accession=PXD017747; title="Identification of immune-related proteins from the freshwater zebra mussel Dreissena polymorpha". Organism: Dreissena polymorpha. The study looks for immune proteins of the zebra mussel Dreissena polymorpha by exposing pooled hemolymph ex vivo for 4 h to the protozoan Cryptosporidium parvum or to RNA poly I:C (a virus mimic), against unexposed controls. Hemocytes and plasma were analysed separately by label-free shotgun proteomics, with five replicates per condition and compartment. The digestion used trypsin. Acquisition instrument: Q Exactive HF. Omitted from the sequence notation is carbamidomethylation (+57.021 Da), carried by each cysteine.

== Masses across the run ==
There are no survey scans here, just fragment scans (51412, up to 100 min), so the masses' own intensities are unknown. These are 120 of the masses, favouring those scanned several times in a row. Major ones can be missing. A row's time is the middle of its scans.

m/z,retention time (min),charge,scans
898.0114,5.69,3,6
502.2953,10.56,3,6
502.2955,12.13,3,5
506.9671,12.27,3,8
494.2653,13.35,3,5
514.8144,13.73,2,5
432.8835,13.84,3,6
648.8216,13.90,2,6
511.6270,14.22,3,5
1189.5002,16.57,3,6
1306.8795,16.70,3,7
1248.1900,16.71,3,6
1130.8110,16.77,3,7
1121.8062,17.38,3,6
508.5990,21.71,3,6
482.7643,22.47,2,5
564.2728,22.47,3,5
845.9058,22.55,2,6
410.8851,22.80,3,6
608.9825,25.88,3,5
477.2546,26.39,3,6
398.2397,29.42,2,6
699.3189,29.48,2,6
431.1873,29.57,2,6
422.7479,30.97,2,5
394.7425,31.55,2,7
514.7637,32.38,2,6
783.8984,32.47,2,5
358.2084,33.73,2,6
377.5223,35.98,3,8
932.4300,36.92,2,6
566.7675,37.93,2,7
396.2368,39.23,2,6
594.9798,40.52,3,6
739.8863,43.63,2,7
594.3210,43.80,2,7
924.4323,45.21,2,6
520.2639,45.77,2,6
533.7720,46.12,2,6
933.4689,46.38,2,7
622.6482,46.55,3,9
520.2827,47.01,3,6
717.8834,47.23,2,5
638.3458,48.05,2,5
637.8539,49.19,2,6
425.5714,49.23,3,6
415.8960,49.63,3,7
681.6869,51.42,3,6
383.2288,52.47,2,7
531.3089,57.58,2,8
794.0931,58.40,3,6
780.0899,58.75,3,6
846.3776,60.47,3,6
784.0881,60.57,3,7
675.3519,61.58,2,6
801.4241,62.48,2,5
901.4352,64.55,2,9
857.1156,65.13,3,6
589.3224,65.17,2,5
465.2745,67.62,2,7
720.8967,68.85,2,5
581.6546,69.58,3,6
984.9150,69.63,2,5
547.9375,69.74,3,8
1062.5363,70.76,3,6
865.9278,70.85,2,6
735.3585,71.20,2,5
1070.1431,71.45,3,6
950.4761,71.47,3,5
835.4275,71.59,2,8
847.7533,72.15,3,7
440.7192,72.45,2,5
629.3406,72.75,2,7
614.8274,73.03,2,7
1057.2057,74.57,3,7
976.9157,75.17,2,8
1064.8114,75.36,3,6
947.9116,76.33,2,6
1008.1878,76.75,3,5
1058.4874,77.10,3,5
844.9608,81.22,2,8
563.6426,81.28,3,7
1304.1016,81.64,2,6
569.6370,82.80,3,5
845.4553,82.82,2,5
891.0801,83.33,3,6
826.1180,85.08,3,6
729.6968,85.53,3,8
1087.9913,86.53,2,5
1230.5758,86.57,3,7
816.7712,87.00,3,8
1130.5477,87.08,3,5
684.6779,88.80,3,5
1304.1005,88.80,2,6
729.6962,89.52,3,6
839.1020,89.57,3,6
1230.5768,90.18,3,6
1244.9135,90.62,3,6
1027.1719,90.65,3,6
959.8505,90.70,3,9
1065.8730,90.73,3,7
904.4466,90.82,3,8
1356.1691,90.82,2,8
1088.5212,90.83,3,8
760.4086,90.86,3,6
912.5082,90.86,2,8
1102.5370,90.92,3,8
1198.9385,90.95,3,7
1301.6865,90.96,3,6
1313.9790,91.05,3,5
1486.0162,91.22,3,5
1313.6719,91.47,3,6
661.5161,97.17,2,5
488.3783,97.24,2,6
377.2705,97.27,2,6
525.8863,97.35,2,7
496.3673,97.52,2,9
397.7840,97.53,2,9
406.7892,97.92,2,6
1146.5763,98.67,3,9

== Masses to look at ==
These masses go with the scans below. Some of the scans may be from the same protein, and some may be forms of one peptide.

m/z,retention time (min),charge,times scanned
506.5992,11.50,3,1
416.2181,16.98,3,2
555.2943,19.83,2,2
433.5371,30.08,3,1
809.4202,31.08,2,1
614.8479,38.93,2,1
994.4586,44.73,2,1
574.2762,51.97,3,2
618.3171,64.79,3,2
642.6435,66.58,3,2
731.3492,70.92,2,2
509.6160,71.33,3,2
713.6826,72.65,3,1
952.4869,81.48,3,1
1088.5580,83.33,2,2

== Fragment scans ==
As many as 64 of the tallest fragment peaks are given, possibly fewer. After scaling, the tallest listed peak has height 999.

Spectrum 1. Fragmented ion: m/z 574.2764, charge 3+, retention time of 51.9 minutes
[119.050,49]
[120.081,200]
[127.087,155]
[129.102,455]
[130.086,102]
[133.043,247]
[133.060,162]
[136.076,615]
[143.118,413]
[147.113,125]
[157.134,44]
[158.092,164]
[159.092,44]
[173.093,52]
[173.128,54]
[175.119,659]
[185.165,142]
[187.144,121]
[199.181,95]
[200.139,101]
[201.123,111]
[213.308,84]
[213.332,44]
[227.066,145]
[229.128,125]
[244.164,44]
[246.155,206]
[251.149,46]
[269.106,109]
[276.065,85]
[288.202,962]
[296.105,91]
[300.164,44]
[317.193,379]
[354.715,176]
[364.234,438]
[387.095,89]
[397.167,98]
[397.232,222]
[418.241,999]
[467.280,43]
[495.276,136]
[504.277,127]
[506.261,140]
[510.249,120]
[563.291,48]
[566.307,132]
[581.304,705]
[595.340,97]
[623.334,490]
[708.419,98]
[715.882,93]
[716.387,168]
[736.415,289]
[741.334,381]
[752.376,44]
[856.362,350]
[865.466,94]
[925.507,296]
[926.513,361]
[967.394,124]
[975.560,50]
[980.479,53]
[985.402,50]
Putative peptide: LLHMAGIEDCYTAAR
Confidence: 99%
Peak assignments:
[119.050,49] "unknown"
[120.081,200] "unknown"
[127.087,155] "unknown"
[129.102,455] "unknown"
[130.086,102] "unknown"
[133.043,247] "Imm-C(cam)"
[133.060,162] "unknown"
[136.076,615] "Imm-Y"
[143.118,413] "unknown"
[147.113,125] "unknown"
[157.134,44] "unknown"
[158.092,164] "y1-NH3"
[159.092,44] "unknown"
[173.093,52] "TA internal"
[173.128,54] "unknown"
[175.119,659] "y1"
[185.165,142] "unknown"
[187.144,121] "unknown"
[199.181,95] "a2"
[200.139,101] "unknown"
[201.123,111] "unknown"
[213.308,84] "unknown"
[213.332,44] "unknown"
[227.066,145] "unknown"
[229.128,125] "y2-NH3"
[244.164,44] "unknown"
[246.155,206] "y2"
[251.149,46] "LH internal"
[269.106,109] "HM internal"
[276.065,85] "DC internal"
[288.202,962] "unknown"
[296.105,91] "unknown"
[300.164,44] "y3-NH3"
[317.193,379] "y3"
[354.715,176] "unknown"
[364.234,438] "b3"
[387.095,89] "unknown"
[397.167,98] "HMAG internal"
[397.232,222] "unknown"
[418.241,999] "y4"
[467.280,43] "a4"
[495.276,136] "b4"
[504.277,127] "unknown"
[506.261,140] "unknown"
[510.249,120] "unknown"
[563.291,48] "y5-H2O"
[566.307,132] "b5"
[581.304,705] "y5"
[595.340,97] "a6"
[623.334,490] "b6"
[708.419,98] "a7"
[715.882,93] "unknown"
[716.387,168] "unknown"
[736.415,289] "b7"
[741.334,381] "y6"
[752.376,44] "unknown"
[856.362,350] "y7"
[865.466,94] "b8"
[925.507,296] "unknown"
[926.513,361] "unknown"
[967.394,124] "y8-H2O"
[975.560,50] "unknown"
[980.479,53] "b9"
[985.402,50] "y8"

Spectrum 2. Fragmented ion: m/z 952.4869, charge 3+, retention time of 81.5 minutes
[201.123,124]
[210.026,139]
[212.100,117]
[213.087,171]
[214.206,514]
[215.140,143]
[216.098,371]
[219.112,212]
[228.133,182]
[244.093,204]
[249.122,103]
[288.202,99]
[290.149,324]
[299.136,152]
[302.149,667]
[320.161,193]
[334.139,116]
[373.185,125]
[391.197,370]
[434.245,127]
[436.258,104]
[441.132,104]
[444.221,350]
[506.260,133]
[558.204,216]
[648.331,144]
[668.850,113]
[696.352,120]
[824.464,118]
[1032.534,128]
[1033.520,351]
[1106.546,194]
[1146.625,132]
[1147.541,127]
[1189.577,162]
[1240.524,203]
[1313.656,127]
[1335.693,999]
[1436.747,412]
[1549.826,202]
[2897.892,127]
Putative peptide: ATFAAISQTYSYLTPDLWKETAFTK picked at isotope +2
Confidence: 90%
Peak assignments:
[201.123,124] "IS internal"
[210.026,139] "unknown"
[212.100,117] "unknown"
[213.087,171] "PD internal"
[214.206,514] "unknown"
[215.140,143] "LT internal"
[216.098,371] "SQ internal"
[219.112,212] "FA internal"
[228.133,182] "unknown"
[244.093,204] "unknown"
[249.122,103] "TF internal"
[288.202,99] "unknown"
[290.149,324] "FAA internal"
[299.136,152] "unknown"
[302.149,667] "b3-H2O"
[320.161,193] "b3"
[334.139,116] "unknown"
[373.185,125] "b4-H2O"
[391.197,370] "b4"
[434.245,127] "unknown"
[436.258,104] "unknown"
[441.132,104] "unknown"
[444.221,350] "b5-H2O"
[506.260,133] "unknown"
[558.204,216] "unknown"
[648.331,144] "unknown"
[668.850,113] "unknown"
[696.352,120] "y6"
[824.464,118] "y7"
[1032.534,128] "y17++"
[1033.520,351] "unknown"
[1106.546,194] "unknown"
[1146.625,132] "unknown"
[1147.541,127] "unknown"
[1189.577,162] "unknown"
[1240.524,203] "unknown"
[1313.656,127] "unknown"
[1335.693,999] "y11"
[1436.747,412] "y12"
[1549.826,202] "y13"
[2897.892,127] "unknown"

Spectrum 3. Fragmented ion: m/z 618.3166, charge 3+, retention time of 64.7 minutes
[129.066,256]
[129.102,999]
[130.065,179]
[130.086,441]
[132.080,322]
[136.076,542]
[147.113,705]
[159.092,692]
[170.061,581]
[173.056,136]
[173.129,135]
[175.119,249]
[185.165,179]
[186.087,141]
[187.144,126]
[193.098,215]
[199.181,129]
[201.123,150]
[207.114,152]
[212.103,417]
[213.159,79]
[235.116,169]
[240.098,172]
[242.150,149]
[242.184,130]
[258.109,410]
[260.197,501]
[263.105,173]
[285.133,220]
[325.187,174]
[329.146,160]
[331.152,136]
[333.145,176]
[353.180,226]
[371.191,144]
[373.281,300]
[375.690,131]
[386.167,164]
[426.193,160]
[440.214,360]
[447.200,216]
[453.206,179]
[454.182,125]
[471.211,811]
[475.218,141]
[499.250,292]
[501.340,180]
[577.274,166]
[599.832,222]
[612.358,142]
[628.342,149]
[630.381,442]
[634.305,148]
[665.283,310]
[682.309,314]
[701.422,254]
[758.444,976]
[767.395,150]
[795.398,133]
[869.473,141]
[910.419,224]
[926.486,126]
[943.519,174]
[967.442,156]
Putative peptide: WFHPNIDGQGAEQLLK
Confidence: 99%
Peak assignments:
[129.066,256] "GA internal"
[129.102,999] "y1-H2O"
[130.065,179] "unknown"
[130.086,441] "y1-NH3"
[132.080,322] "unknown"
[136.076,542] "unknown"
[147.113,705] "y1"
[159.092,692] "Imm-W"
[170.061,581] "unknown"
[173.056,136] "DG internal"
[173.129,135] "unknown"
[175.119,249] "unknown"
[185.165,179] "unknown"
[186.087,141] "GQ internal"
[187.144,126] "y3++"
[193.098,215] "unknown"
[199.181,129] "unknown"
[201.123,150] "unknown"
[207.114,152] "unknown"
[212.103,417] "PN internal"
[213.159,79] "unknown"
[235.116,169] "unknown"
[240.098,172] "EQ-H2O internal"
[242.150,149] "QL internal"
[242.184,130] "y2-H2O"
[258.109,410] "EQ internal"
[260.197,501] "y2"
[263.105,173] "unknown"
[285.133,220] "FH internal"
[325.187,174] "PNI internal"
[329.146,160] "AEQ internal"
[331.152,136] "unknown"
[333.145,176] "b5-NH3++"
[353.180,226] "EQL-H2O internal"
[371.191,144] "EQL internal"
[373.281,300] "y3"
[375.690,131] "unknown"
[386.167,164] "QGAE internal"
[426.193,160] "unknown"
[440.214,360] "PNID internal"
[447.200,216] "b7-NH3++"
[453.206,179] "b3-H2O"
[454.182,125] "unknown"
[471.211,811] "b3"
[475.218,141] "b8-H2O++"
[499.250,292] "unknown"
[501.340,180] "y4"
[577.274,166] "unknown"
[599.832,222] "unknown"
[612.358,142] "unknown"
[628.342,149] "unknown"
[630.381,442] "y5"
[634.305,148] "unknown"
[665.283,310] "b5-NH3"
[682.309,314] "b5"
[701.422,254] "y6"
[758.444,976] "y7"
[767.395,150] "a6"
[795.398,133] "b6"
[869.473,141] "y8-NH3"
[910.419,224] "b7"
[926.486,126] "y9-NH3"
[943.519,174] "y9"
[967.442,156] "b8"

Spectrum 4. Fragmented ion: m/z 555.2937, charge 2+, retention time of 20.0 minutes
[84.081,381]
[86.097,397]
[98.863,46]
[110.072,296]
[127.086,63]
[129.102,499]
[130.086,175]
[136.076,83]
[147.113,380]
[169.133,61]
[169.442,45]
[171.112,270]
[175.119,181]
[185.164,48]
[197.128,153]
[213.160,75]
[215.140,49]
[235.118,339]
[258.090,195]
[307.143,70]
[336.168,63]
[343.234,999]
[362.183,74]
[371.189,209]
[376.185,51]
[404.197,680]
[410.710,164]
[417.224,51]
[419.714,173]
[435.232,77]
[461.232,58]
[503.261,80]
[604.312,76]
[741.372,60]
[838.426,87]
Putative peptide: IGTPHTVPCK
Confidence: 99%
Peak assignments:
[84.081,381] "Imm-K-NH3"
[86.097,397] "Imm-L/I"
[98.863,46] "unknown"
[110.072,296] "Imm-H"
[127.086,63] "unknown"
[129.102,499] "y1-H2O"
[130.086,175] "y1-NH3"
[136.076,83] "unknown"
[147.113,380] "y1"
[169.133,61] "VP-CO internal"
[169.442,45] "unknown"
[171.112,270] "b2"
[175.119,181] "unknown"
[185.164,48] "unknown"
[197.128,153] "VP internal"
[213.160,75] "unknown"
[215.140,49] "unknown"
[235.118,339] "PH internal"
[258.090,195] "PC internal"
[307.143,70] "y2"
[336.168,63] "TPH internal"
[343.234,999] "unknown"
[362.183,74] "y6-H2O++"
[371.189,209] "y6++"
[376.185,51] "unknown"
[404.197,680] "y3"
[410.710,164] "y7-H2O++"
[417.224,51] "unknown"
[419.714,173] "y7++"
[435.232,77] "PHTV internal"
[461.232,58] "y8-H2O++"
[503.261,80] "y4"
[604.312,76] "y5"
[741.372,60] "y6"
[838.426,87] "y7"

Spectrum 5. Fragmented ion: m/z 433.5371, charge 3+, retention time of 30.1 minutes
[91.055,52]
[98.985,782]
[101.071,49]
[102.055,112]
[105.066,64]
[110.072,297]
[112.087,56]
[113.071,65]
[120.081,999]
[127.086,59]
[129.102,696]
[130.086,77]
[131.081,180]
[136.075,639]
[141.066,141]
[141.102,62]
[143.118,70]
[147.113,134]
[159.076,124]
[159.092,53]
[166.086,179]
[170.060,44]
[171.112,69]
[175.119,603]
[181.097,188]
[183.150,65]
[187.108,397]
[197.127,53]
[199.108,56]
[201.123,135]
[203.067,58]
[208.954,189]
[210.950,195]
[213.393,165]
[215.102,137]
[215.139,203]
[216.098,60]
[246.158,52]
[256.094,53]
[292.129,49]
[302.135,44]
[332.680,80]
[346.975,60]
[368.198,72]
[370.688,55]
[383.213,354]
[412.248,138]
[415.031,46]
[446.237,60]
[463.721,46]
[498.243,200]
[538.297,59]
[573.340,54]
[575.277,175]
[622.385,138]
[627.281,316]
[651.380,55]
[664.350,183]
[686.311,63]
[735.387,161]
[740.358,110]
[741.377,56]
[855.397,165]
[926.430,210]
Putative peptide: ASDVADIEDHAR
Confidence: 99%
Peak assignments:
[91.055,52] "unknown"
[98.985,782] "unknown"
[101.071,49] "unknown"
[102.055,112] "Imm-E"
[105.066,64] "unknown"
[110.072,297] "Imm-H"
[112.087,56] "Imm-R-NH3"
[113.071,65] "unknown"
[120.081,999] "unknown"
[127.086,59] "unknown"
[129.102,696] "unknown"
[130.086,77] "unknown"
[131.081,180] "a2"
[136.075,639] "unknown"
[141.066,141] "b2-H2O"
[141.102,62] "unknown"
[143.118,70] "unknown"
[147.113,134] "unknown"
[159.076,124] "b2"
[159.092,53] "unknown"
[166.086,179] "unknown"
[170.060,44] "unknown"
[171.112,69] "unknown"
[175.119,603] "y1"
[181.097,188] "unknown"
[183.150,65] "unknown"
[187.108,397] "unknown"
[197.127,53] "unknown"
[199.108,56] "unknown"
[201.123,135] "unknown"
[203.067,58] "unknown"
[208.954,189] "unknown"
[210.950,195] "unknown"
[213.393,165] "unknown"
[215.102,137] "unknown"
[215.139,203] "unknown"
[216.098,60] "unknown"
[246.158,52] "y2"
[256.094,53] "b3-H2O"
[292.129,49] "unknown"
[302.135,44] "SDV internal"
[332.680,80] "unknown"
[346.975,60] "unknown"
[368.198,72] "unknown"
[370.688,55] "y6++"
[383.213,354] "y3"
[412.248,138] "unknown"
[415.031,46] "unknown"
[446.237,60] "unknown"
[463.721,46] "y8++"
[498.243,200] "y4"
[538.297,59] "unknown"
[573.340,54] "unknown"
[575.277,175] "unknown"
[622.385,138] "unknown"
[627.281,316] "y5"
[651.380,55] "unknown"
[664.350,183] "unknown"
[686.311,63] "unknown"
[735.387,161] "unknown"
[740.358,110] "unknown"
[741.377,56] "unknown"
[855.397,165] "y7"
[926.430,210] "y8"

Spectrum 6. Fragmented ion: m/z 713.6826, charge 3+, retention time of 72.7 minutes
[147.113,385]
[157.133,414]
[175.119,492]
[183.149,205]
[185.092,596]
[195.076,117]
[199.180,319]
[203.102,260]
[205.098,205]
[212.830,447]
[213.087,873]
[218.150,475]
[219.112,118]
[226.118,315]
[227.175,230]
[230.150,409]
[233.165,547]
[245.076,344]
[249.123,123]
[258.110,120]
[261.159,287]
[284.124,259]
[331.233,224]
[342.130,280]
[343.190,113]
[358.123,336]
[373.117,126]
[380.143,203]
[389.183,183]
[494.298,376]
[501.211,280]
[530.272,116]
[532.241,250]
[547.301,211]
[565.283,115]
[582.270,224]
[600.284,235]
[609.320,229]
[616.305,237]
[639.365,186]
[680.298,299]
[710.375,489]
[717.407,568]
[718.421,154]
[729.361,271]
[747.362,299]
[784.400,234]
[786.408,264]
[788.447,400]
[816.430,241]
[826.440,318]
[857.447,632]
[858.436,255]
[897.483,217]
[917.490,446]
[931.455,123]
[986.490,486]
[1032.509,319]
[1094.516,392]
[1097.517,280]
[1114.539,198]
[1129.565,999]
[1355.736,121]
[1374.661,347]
Putative peptide: ETAFTKSPYQEFTDYLAK
Confidence: 99%
Peak assignments:
[147.113,385] "y1"
[157.133,414] "unknown"
[175.119,492] "unknown"
[183.149,205] "unknown"
[185.092,596] "unknown"
[195.076,117] "unknown"
[199.180,319] "unknown"
[203.102,260] "a2"
[205.098,205] "unknown"
[212.830,447] "unknown"
[213.087,873] "b2-H2O"
[218.150,475] "y2"
[219.112,118] "unknown"
[226.118,315] "unknown"
[227.175,230] "unknown"
[230.150,409] "unknown"
[233.165,547] "unknown"
[245.076,344] "unknown"
[249.123,123] "unknown"
[258.110,120] "unknown"
[261.159,287] "unknown"
[284.124,259] "b3-H2O"
[331.233,224] "y3"
[342.130,280] "unknown"
[343.190,113] "unknown"
[358.123,336] "unknown"
[373.117,126] "unknown"
[380.143,203] "TDY internal"
[389.183,183] "PYQ internal"
[494.298,376] "y4"
[501.211,280] "unknown"
[530.272,116] "unknown"
[532.241,250] "b5-H2O"
[547.301,211] "unknown"
[565.283,115] "unknown"
[582.270,224] "unknown"
[600.284,235] "unknown"
[609.320,229] "y5"
[616.305,237] "unknown"
[639.365,186] "unknown"
[680.298,299] "unknown"
[710.375,489] "y6"
[717.407,568] "unknown"
[718.421,154] "unknown"
[729.361,271] "unknown"
[747.362,299] "b7-H2O"
[784.400,234] "unknown"
[786.408,264] "unknown"
[788.447,400] "unknown"
[816.430,241] "unknown"
[826.440,318] "unknown"
[857.447,632] "y7"
[858.436,255] "unknown"
[897.483,217] "unknown"
[917.490,446] "unknown"
[931.455,123] "unknown"
[986.490,486] "y8"
[1032.509,319] "unknown"
[1094.516,392] "unknown"
[1097.517,280] "y9-NH3"
[1114.539,198] "y9"
[1129.565,999] "unknown"
[1355.736,121] "unknown"
[1374.661,347] "y11"

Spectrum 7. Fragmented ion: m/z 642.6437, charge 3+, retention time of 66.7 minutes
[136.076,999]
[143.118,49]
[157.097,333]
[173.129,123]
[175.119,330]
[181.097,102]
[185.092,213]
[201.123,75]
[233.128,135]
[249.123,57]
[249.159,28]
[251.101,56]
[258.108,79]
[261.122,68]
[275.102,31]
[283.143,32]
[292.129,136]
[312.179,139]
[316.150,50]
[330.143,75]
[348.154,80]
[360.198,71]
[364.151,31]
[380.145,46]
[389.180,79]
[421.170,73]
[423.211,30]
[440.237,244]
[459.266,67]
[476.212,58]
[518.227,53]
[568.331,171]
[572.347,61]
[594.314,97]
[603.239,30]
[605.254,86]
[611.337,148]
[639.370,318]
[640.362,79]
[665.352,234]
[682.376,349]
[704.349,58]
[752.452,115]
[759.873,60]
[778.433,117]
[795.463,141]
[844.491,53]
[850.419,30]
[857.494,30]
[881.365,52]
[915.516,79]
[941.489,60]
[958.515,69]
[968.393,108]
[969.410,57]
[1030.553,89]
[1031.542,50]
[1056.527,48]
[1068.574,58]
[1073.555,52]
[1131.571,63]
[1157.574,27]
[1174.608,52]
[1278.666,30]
Putative peptide: SPYQEFTDYLAK(+43.01)QHR
Confidence: 90%
Peak assignments:
[136.076,999] "Imm-Y"
[143.118,49] "unknown"
[157.097,333] "a2"
[173.129,123] "unknown"
[175.119,330] "y1"
[181.097,102] "unknown"
[185.092,213] "b2"
[201.123,75] "unknown"
[233.128,135] "PY-CO internal"
[249.123,57] "FT internal"
[249.159,28] "unknown"
[251.101,56] "unknown"
[258.108,79] "QE internal"
[261.122,68] "PY internal"
[275.102,31] "unknown"
[283.143,32] "unknown"
[292.129,136] "YQ internal"
[312.179,139] "y2"
[316.150,50] "unknown"
[330.143,75] "b3-H2O"
[348.154,80] "b3"
[360.198,71] "unknown"
[364.151,31] "FTD internal"
[380.145,46] "TDY internal"
[389.180,79] "PYQ internal"
[421.170,73] "YQE internal"
[423.211,30] "y3-NH3"
[440.237,244] "y3"
[459.266,67] "unknown"
[476.212,58] "b4"
[518.227,53] "PYQE internal"
[568.331,171] "unknown"
[572.347,61] "unknown"
[594.314,97] "y4-NH3"
[603.239,30] "unknown"
[605.254,86] "b5"
[611.337,148] "y4"
[639.370,318] "unknown"
[640.362,79] "unknown"
[665.352,234] "y5-NH3"
[682.376,349] "y5"
[704.349,58] "unknown"
[752.452,115] "unknown"
[759.873,60] "unknown"
[778.433,117] "y6-NH3"
[795.463,141] "y6"
[844.491,53] "unknown"
[850.419,30] "unknown"
[857.494,30] "unknown"
[881.365,52] "unknown"
[915.516,79] "unknown"
[941.489,60] "y7-NH3"
[958.515,69] "y7"
[968.393,108] "b8"
[969.410,57] "unknown"
[1030.553,89] "unknown"
[1031.542,50] "unknown"
[1056.527,48] "y8-NH3"
[1068.574,58] "unknown"
[1073.555,52] "y8"
[1131.571,63] "unknown"
[1157.574,27] "y9-NH3"
[1174.608,52] "y9"
[1278.666,30] "unknown"

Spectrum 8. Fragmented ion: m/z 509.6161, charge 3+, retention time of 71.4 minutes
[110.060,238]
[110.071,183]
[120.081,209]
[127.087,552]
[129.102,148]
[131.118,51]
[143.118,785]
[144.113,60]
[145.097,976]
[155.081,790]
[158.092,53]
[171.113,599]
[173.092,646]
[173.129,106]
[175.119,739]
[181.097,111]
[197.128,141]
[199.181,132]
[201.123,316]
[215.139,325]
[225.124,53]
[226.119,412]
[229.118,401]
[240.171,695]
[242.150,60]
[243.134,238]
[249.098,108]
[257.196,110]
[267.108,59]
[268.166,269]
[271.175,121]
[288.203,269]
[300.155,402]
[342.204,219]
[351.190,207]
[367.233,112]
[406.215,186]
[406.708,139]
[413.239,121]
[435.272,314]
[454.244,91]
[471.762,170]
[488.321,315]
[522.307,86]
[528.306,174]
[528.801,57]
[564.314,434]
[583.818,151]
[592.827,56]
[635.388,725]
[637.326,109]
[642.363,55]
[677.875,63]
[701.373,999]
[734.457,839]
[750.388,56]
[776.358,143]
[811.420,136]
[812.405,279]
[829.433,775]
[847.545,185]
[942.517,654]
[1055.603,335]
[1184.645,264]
Putative peptide: ATAVELLQHEFIR
Confidence: 99%
Peak assignments:
[110.060,238] "unknown"
[110.071,183] "Imm-H"
[120.081,209] "Imm-F"
[127.087,552] "unknown"
[129.102,148] "unknown"
[131.118,51] "unknown"
[143.118,785] "AV-CO internal"
[144.113,60] "unknown"
[145.097,976] "a2"
[155.081,790] "b2-H2O"
[158.092,53] "y1-NH3"
[171.113,599] "AV internal"
[173.092,646] "b2"
[173.129,106] "unknown"
[175.119,739] "y1"
[181.097,111] "unknown"
[197.128,141] "unknown"
[199.181,132] "unknown"
[201.123,316] "VE-CO internal"
[215.139,325] "EL-CO internal"
[225.124,53] "EL-H2O internal"
[226.119,412] "b3-H2O"
[229.118,401] "VE internal"
[240.171,695] "unknown"
[242.150,60] "LQ internal"
[243.134,238] "EL internal"
[249.098,108] "HE-H2O internal"
[257.196,110] "unknown"
[267.108,59] "HE internal"
[268.166,269] "unknown"
[271.175,121] "y2-NH3"
[288.203,269] "y2"
[300.155,402] "AVE internal"
[342.204,219] "VEL internal"
[351.190,207] "y5++"
[367.233,112] "unknown"
[406.215,186] "y6-H2O++"
[406.708,139] "y6-NH3++"
[413.239,121] "AVEL internal"
[435.272,314] "y3"
[454.244,91] "unknown"
[471.762,170] "y7++"
[488.321,315] "unknown"
[522.307,86] "unknown"
[528.306,174] "y8++"
[528.801,57] "unknown"
[564.314,434] "y4"
[583.818,151] "y9-H2O++"
[592.827,56] "y9++"
[635.388,725] "unknown"
[637.326,109] "unknown"
[642.363,55] "y10++"
[677.875,63] "y11++"
[701.373,999] "y5"
[734.457,839] "unknown"
[750.388,56] "unknown"
[776.358,143] "unknown"
[811.420,136] "y6-H2O"
[812.405,279] "y6-NH3"
[829.433,775] "y6"
[847.545,185] "unknown"
[942.517,654] "y7"
[1055.603,335] "y8"
[1184.645,264] "y9"

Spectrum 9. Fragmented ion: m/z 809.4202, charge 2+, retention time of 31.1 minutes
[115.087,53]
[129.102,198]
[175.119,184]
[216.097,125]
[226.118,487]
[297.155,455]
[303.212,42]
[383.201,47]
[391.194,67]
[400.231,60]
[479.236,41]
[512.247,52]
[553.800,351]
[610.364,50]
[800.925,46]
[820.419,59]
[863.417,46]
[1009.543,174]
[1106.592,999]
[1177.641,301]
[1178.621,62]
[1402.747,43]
Putative peptide: SQPQAPPSSQPLPQR
Confidence: 99%
Peak assignments:
[115.087,53] "unknown"
[129.102,198] "unknown"
[175.119,184] "y1"
[216.097,125] "b2"
[226.118,487] "QP internal"
[297.155,455] "PQA internal"
[303.212,42] "unknown"
[383.201,47] "y3-NH3"
[391.194,67] "unknown"
[400.231,60] "y3"
[479.236,41] "unknown"
[512.247,52] "b5"
[553.800,351] "y10++"
[610.364,50] "y5"
[800.925,46] "unknown"
[820.419,59] "unknown"
[863.417,46] "unknown"
[1009.543,174] "y9"
[1106.592,999] "y10"
[1177.641,301] "y11"
[1178.621,62] "unknown"
[1402.747,43] "y13"

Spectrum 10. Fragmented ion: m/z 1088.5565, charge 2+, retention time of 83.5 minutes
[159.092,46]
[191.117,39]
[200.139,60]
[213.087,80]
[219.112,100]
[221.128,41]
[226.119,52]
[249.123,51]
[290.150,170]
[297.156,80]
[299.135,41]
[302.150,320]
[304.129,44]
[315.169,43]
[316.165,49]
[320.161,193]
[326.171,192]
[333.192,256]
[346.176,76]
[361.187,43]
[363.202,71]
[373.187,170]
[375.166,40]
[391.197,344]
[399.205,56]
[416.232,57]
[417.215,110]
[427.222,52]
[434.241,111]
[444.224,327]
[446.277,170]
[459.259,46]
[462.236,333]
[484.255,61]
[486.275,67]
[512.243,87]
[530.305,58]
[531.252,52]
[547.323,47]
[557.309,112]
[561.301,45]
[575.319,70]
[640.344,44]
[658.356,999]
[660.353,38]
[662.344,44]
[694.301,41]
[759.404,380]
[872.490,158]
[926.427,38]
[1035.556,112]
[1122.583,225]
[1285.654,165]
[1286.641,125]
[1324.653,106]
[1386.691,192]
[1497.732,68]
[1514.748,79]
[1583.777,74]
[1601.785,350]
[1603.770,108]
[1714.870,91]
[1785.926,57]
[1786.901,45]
Putative peptide: ATFAAISQTYSYLTPDLWK
Confidence: 98%
Peak assignments:
[159.092,46] "Imm-W"
[191.117,39] "FA-CO internal"
[200.139,60] "unknown"
[213.087,80] "PD internal"
[219.112,100] "FA internal"
[221.128,41] "TF-CO internal"
[226.119,52] "unknown"
[249.123,51] "TF internal"
[290.150,170] "FAA internal"
[297.156,80] "unknown"
[299.135,41] "unknown"
[302.150,320] "b3-H2O"
[304.129,44] "unknown"
[315.169,43] "unknown"
[316.165,49] "y2-NH3"
[320.161,193] "b3"
[326.171,192] "PDL internal"
[333.192,256] "y2"
[346.176,76] "unknown"
[361.187,43] "unknown"
[363.202,71] "a4"
[373.187,170] "b4-H2O"
[375.166,40] "unknown"
[391.197,344] "b4"
[399.205,56] "unknown"
[416.232,57] "unknown"
[417.215,110] "unknown"
[427.222,52] "LTPD internal"
[434.241,111] "a5"
[444.224,327] "b5-H2O"
[446.277,170] "y3"
[459.259,46] "unknown"
[462.236,333] "b5"
[484.255,61] "unknown"
[486.275,67] "unknown"
[512.243,87] "unknown"
[530.305,58] "unknown"
[531.252,52] "unknown"
[547.323,47] "a6"
[557.309,112] "b6-H2O"
[561.301,45] "y4"
[575.319,70] "b6"
[640.344,44] "y5-H2O"
[658.356,999] "y5"
[660.353,38] "unknown"
[662.344,44] "b7"
[694.301,41] "unknown"
[759.404,380] "y6"
[872.490,158] "y7"
[926.427,38] "unknown"
[1035.556,112] "y8"
[1122.583,225] "y9"
[1285.654,165] "y10"
[1286.641,125] "unknown"
[1324.653,106] "unknown"
[1386.691,192] "y11"
[1497.732,68] "y12-NH3"
[1514.748,79] "y12"
[1583.777,74] "y13-H2O"
[1601.785,350] "y13"
[1603.770,108] "unknown"
[1714.870,91] "y14"
[1785.926,57] "y15"
[1786.901,45] "unknown"

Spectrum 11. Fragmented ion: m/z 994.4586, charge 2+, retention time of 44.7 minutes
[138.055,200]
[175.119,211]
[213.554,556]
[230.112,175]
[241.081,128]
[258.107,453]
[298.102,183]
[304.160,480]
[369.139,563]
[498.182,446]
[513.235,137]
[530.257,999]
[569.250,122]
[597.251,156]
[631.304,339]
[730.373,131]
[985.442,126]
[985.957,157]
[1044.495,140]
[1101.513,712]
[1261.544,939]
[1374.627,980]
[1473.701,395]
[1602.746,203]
Putative peptide: QEGAEVLCGGQEVTPEER
Confidence: 99%
Peak assignments:
[138.055,200] "unknown"
[175.119,211] "y1"
[213.554,556] "unknown"
[230.112,175] "a2"
[241.081,128] "b2-NH3"
[258.107,453] "b2"
[298.102,183] "b3-NH3"
[304.160,480] "y2"
[369.139,563] "b4-NH3"
[498.182,446] "b5-NH3"
[513.235,137] "y4-NH3"
[530.257,999] "y4"
[569.250,122] "unknown"
[597.251,156] "b6-NH3"
[631.304,339] "y5"
[730.373,131] "y6"
[985.442,126] "prec-H2O++"
[985.957,157] "unknown"
[1044.495,140] "y9"
[1101.513,712] "y10"
[1261.544,939] "y11"
[1374.627,980] "y12"
[1473.701,395] "y13"
[1602.746,203] "y14"

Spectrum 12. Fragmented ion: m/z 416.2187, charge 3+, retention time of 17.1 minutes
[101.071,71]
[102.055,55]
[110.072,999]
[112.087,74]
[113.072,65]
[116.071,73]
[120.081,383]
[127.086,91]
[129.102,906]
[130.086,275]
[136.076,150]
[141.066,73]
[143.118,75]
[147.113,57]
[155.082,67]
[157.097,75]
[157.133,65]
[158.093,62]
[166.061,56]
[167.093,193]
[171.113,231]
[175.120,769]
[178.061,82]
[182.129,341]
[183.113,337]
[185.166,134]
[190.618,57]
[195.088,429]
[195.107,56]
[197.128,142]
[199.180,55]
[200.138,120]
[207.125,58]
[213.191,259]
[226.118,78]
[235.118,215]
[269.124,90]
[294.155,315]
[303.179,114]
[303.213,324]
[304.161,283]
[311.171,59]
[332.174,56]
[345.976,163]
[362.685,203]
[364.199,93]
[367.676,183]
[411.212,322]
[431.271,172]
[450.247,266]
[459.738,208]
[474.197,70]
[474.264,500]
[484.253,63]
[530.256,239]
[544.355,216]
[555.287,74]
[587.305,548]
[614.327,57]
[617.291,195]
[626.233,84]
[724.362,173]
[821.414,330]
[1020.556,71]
Putative peptide: QVTPPHHFQR
Confidence: 99%
Peak assignments:
[101.071,71] "a1"
[102.055,55] "unknown"
[110.072,999] "Imm-H"
[112.087,74] "Imm-R-NH3"
[113.072,65] "unknown"
[116.071,73] "unknown"
[120.081,383] "Imm-F"
[127.086,91] "unknown"
[129.102,906] "unknown"
[130.086,275] "unknown"
[136.076,150] "unknown"
[141.066,73] "unknown"
[143.118,75] "unknown"
[147.113,57] "unknown"
[155.082,67] "unknown"
[157.097,75] "unknown"
[157.133,65] "unknown"
[158.093,62] "y1-NH3"
[166.061,56] "unknown"
[167.093,193] "unknown"
[171.113,231] "unknown"
[175.120,769] "y1"
[178.061,82] "unknown"
[182.129,341] "unknown"
[183.113,337] "unknown"
[185.166,134] "unknown"
[190.618,57] "unknown"
[195.088,429] "unknown"
[195.107,56] "unknown"
[197.128,142] "unknown"
[199.180,55] "unknown"
[200.138,120] "a2"
[207.125,58] "unknown"
[213.191,259] "unknown"
[226.118,78] "unknown"
[235.118,215] "unknown"
[269.124,90] "unknown"
[294.155,315] "y4++"
[303.179,114] "y2"
[303.213,324] "unknown"
[304.161,283] "unknown"
[311.171,59] "b3-H2O"
[332.174,56] "PPH internal"
[345.976,163] "unknown"
[362.685,203] "y5++"
[364.199,93] "unknown"
[367.676,183] "unknown"
[411.212,322] "y6++"
[431.271,172] "unknown"
[450.247,266] "y3"
[459.738,208] "y7++"
[474.197,70] "unknown"
[474.264,500] "unknown"
[484.253,63] "unknown"
[530.256,239] "unknown"
[544.355,216] "unknown"
[555.287,74] "unknown"
[587.305,548] "y4"
[614.327,57] "unknown"
[617.291,195] "unknown"
[626.233,84] "unknown"
[724.362,173] "y5"
[821.414,330] "y6"
[1020.556,71] "unknown"

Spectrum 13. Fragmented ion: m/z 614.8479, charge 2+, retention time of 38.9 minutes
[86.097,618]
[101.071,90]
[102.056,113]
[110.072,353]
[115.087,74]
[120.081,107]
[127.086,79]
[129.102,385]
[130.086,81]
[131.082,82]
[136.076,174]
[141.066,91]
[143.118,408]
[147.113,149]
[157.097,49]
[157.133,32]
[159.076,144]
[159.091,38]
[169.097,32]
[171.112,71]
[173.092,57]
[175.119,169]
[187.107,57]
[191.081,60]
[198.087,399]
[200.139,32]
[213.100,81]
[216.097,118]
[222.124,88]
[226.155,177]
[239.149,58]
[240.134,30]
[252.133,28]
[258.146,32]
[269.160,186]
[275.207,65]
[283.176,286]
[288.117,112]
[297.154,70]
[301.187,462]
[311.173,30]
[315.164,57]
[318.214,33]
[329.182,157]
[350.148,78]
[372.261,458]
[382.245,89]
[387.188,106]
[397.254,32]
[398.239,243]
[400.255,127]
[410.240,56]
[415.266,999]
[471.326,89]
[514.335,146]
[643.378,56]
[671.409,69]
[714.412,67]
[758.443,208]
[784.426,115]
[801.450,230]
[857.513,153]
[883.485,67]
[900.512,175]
Putative peptide: GTGIVSAEVPK(+43.01)K
Confidence: 90%
Peak assignments:
[86.097,618] "Imm-L/I"
[101.071,90] "unknown"
[102.056,113] "Imm-E"
[110.072,353] "unknown"
[115.087,74] "unknown"
[120.081,107] "unknown"
[127.086,79] "unknown"
[129.102,385] "y1-H2O"
[130.086,81] "y1-NH3"
[131.082,82] "a2"
[136.076,174] "unknown"
[141.066,91] "b2-H2O"
[143.118,408] "GI-CO internal"
[147.113,149] "y1"
[157.097,49] "unknown"
[157.133,32] "unknown"
[159.076,144] "b2"
[159.091,38] "unknown"
[169.097,32] "VS-H2O internal"
[171.112,71] "GI internal"
[173.092,57] "unknown"
[175.119,169] "unknown"
[187.107,57] "VS internal"
[191.081,60] "unknown"
[198.087,399] "b3-H2O"
[200.139,32] "unknown"
[213.100,81] "unknown"
[216.097,118] "b3"
[222.124,88] "unknown"
[226.155,177] "unknown"
[239.149,58] "unknown"
[240.134,30] "VSA-H2O internal"
[252.133,28] "unknown"
[258.146,32] "VSA internal"
[269.160,186] "PK(+43.01) internal"
[275.207,65] "unknown"
[283.176,286] "unknown"
[288.117,112] "SAE internal"
[297.154,70] "unknown"
[301.187,462] "y2-NH3"
[311.173,30] "b4-H2O"
[315.164,57] "unknown"
[318.214,33] "y2"
[329.182,157] "b4"
[350.148,78] "unknown"
[372.261,458] "unknown"
[382.245,89] "unknown"
[387.188,106] "VSAE internal"
[397.254,32] "y3-H2O"
[398.239,243] "y3-NH3"
[400.255,127] "unknown"
[410.240,56] "b5-H2O"
[415.266,999] "y3"
[471.326,89] "unknown"
[514.335,146] "y4"
[643.378,56] "y5"
[671.409,69] "unknown"
[714.412,67] "y6"
[758.443,208] "unknown"
[784.426,115] "y7-NH3"
[801.450,230] "y7"
[857.513,153] "unknown"
[883.485,67] "y8-NH3"
[900.512,175] "y8"

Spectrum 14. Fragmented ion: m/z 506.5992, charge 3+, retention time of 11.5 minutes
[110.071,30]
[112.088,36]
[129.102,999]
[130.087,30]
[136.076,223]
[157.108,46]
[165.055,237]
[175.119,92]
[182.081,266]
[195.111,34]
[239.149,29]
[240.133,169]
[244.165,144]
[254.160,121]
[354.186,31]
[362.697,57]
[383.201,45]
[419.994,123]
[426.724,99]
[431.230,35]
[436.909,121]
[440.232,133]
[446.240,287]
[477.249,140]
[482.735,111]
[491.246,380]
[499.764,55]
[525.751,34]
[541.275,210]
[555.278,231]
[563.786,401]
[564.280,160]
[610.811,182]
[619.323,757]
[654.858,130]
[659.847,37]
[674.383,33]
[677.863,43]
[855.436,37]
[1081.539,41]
Putative peptide: RPEGQRQEQKVY
Confidence: 99%
Peak assignments:
[110.071,30] "unknown"
[112.088,36] "Imm-R-NH3"
[129.102,999] "unknown"
[130.087,30] "unknown"
[136.076,223] "Imm-Y"
[157.108,46] "unknown"
[165.055,237] "unknown"
[175.119,92] "unknown"
[182.081,266] "y1"
[195.111,34] "unknown"
[239.149,29] "unknown"
[240.133,169] "unknown"
[244.165,144] "unknown"
[254.160,121] "b2"
[354.186,31] "b6-NH3++"
[362.697,57] "b6++"
[383.201,45] "b3"
[419.994,123] "unknown"
[426.724,99] "b7++"
[431.230,35] "unknown"
[436.909,121] "unknown"
[440.232,133] "unknown"
[446.240,287] "unknown"
[477.249,140] "unknown"
[482.735,111] "b8-NH3++"
[491.246,380] "b8++"
[499.764,55] "unknown"
[525.751,34] "unknown"
[541.275,210] "unknown"
[555.278,231] "b9++"
[563.786,401] "unknown"
[564.280,160] "unknown"
[610.811,182] "b10-NH3++"
[619.323,757] "b10++"
[654.858,130] "unknown"
[659.847,37] "b11-H2O++"
[674.383,33] "unknown"
[677.863,43] "unknown"
[855.436,37] "unknown"
[1081.539,41] "unknown"

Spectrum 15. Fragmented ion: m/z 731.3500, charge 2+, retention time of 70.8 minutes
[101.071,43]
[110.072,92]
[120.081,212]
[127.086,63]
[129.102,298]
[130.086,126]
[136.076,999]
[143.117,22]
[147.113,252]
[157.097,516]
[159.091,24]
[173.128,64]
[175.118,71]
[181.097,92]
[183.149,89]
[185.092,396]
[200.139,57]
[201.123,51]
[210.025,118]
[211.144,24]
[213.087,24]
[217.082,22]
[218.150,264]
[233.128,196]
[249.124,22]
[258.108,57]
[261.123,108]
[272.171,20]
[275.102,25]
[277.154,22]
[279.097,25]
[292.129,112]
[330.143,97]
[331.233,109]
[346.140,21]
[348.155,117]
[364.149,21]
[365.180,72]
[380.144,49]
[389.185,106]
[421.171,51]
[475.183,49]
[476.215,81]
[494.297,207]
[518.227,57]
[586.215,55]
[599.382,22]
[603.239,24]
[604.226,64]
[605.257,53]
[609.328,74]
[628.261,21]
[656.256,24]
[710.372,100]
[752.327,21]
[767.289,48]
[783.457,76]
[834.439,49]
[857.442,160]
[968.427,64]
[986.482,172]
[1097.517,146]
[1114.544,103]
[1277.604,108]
Against scan 6, this peptide measures about 677.34 Da lighter. Recurring here: scan 6's y2, y3, y4, y5, y6, y7, y8 and y9.
Putative peptide: SPYQEFTDYLAK
Confidence: 99%
Peak assignments:
[101.071,43] "Imm-Q"
[110.072,92] "unknown"
[120.081,212] "Imm-F"
[127.086,63] "unknown"
[129.102,298] "y1-H2O"
[130.086,126] "y1-NH3"
[136.076,999] "Imm-Y"
[143.117,22] "unknown"
[147.113,252] "y1"
[157.097,516] "a2"
[159.091,24] "unknown"
[173.128,64] "unknown"
[175.118,71] "unknown"
[181.097,92] "unknown"
[183.149,89] "unknown"
[185.092,396] "b2"
[200.139,57] "y2-H2O"
[201.123,51] "y2-NH3"
[210.025,118] "unknown"
[211.144,24] "unknown"
[213.087,24] "unknown"
[217.082,22] "TD internal"
[218.150,264] "y2"
[233.128,196] "PY-CO internal"
[249.124,22] "FT internal"
[258.108,57] "QE internal"
[261.123,108] "PY internal"
[272.171,20] "unknown"
[275.102,25] "unknown"
[277.154,22] "YL internal"
[279.097,25] "DY internal"
[292.129,112] "YQ internal"
[330.143,97] "b3-H2O"
[331.233,109] "y3"
[346.140,21] "FTD-H2O internal"
[348.155,117] "b3"
[364.149,21] "FTD internal"
[365.180,72] "unknown"
[380.144,49] "TDY internal"
[389.185,106] "PYQ internal"
[421.171,51] "YQE internal"
[475.183,49] "unknown"
[476.215,81] "b4"
[494.297,207] "y4"
[518.227,57] "PYQE internal"
[586.215,55] "unknown"
[599.382,22] "unknown"
[603.239,24] "unknown"
[604.226,64] "unknown"
[605.257,53] "b5"
[609.328,74] "y5"
[628.261,21] "unknown"
[656.256,24] "unknown"
[710.372,100] "y6"
[752.327,21] "b6"
[767.289,48] "unknown"
[783.457,76] "unknown"
[834.439,49] "unknown"
[857.442,160] "y7"
[968.427,64] "unknown"
[986.482,172] "y8"
[1097.517,146] "y9-NH3"
[1114.544,103] "y9"
[1277.604,108] "y10"

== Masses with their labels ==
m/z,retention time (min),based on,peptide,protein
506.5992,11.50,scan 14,RPEGQRQEQKVY,Small ribosomal subunit protein uS5 (A0A9D4RFX4)
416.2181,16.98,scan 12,QVTPPHHFQR,non-specific serine/threonine protein kinase (A0A9D4FTF0)
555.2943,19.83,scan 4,IGTPHTVPCK,Small ribosomal subunit protein uS5 (A0A9D4RFX4)
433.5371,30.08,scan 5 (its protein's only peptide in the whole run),ASDVADIEDHAR,Gamma-soluble NSF attachment protein (A0A9D4II96) (rests on one peptide)
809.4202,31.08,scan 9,SQPQAPPSSQPLPQR,non-specific serine/threonine protein kinase (A0A9D4FTF0)
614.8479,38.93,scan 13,GTGIVSAEVPK(+43.01)K,Small ribosomal subunit protein uS5 (A0A9D4RFX4)
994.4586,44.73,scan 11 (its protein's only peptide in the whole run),QEGAEVLCGGQEVTPEER,Aldehyde dehydrogenase domain-containing protein (A0A9D4QK56) (rests on one peptide)
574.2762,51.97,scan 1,LLHMAGIEDCYTAAR,Small ribosomal subunit protein uS5 (A0A9D4RFX4)
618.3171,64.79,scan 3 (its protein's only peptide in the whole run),WFHPNIDGQGAEQLLK,protein-tyrosine-phosphatase (A0A9D4F5L8) (rests on one peptide)
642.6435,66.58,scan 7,SPYQEFTDYLAK(+43.01)QHR,Small ribosomal subunit protein uS5 (A0A9D4RFX4)
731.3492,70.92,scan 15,SPYQEFTDYLAK,Small ribosomal subunit protein uS5 (A0A9D4RFX4)
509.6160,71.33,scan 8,ATAVELLQHEFIR,non-specific serine/threonine protein kinase (A0A9D4FTF0)
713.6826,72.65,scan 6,ETAFTKSPYQEFTDYLAK,Small ribosomal subunit protein uS5 (A0A9D4RFX4)
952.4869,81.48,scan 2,ATFAAISQTYSYLTPDLWKETAFTK picked at isotope +2,Small ribosomal subunit protein uS5 (A0A9D4RFX4)
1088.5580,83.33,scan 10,ATFAAISQTYSYLTPDLWK,Small ribosomal subunit protein uS5 (A0A9D4RFX4)

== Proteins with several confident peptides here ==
- Scans 1, 2, 4, 6, 7, 10, 13, 14 and 15: 9 peptides of Small ribosomal subunit protein uS5 (DPMN_029942, A0A9D4RFX4). These scans cover residues 171-180, 198-224 and 236-287 of its 287 residues.
- Scans 8, 9 and 12: 3 peptides of non-specific serine/threonine protein kinase (DPMN_155903, A0A9D4FTF0). These scans cover residues 263-275 and 431-455 of its 516 residues.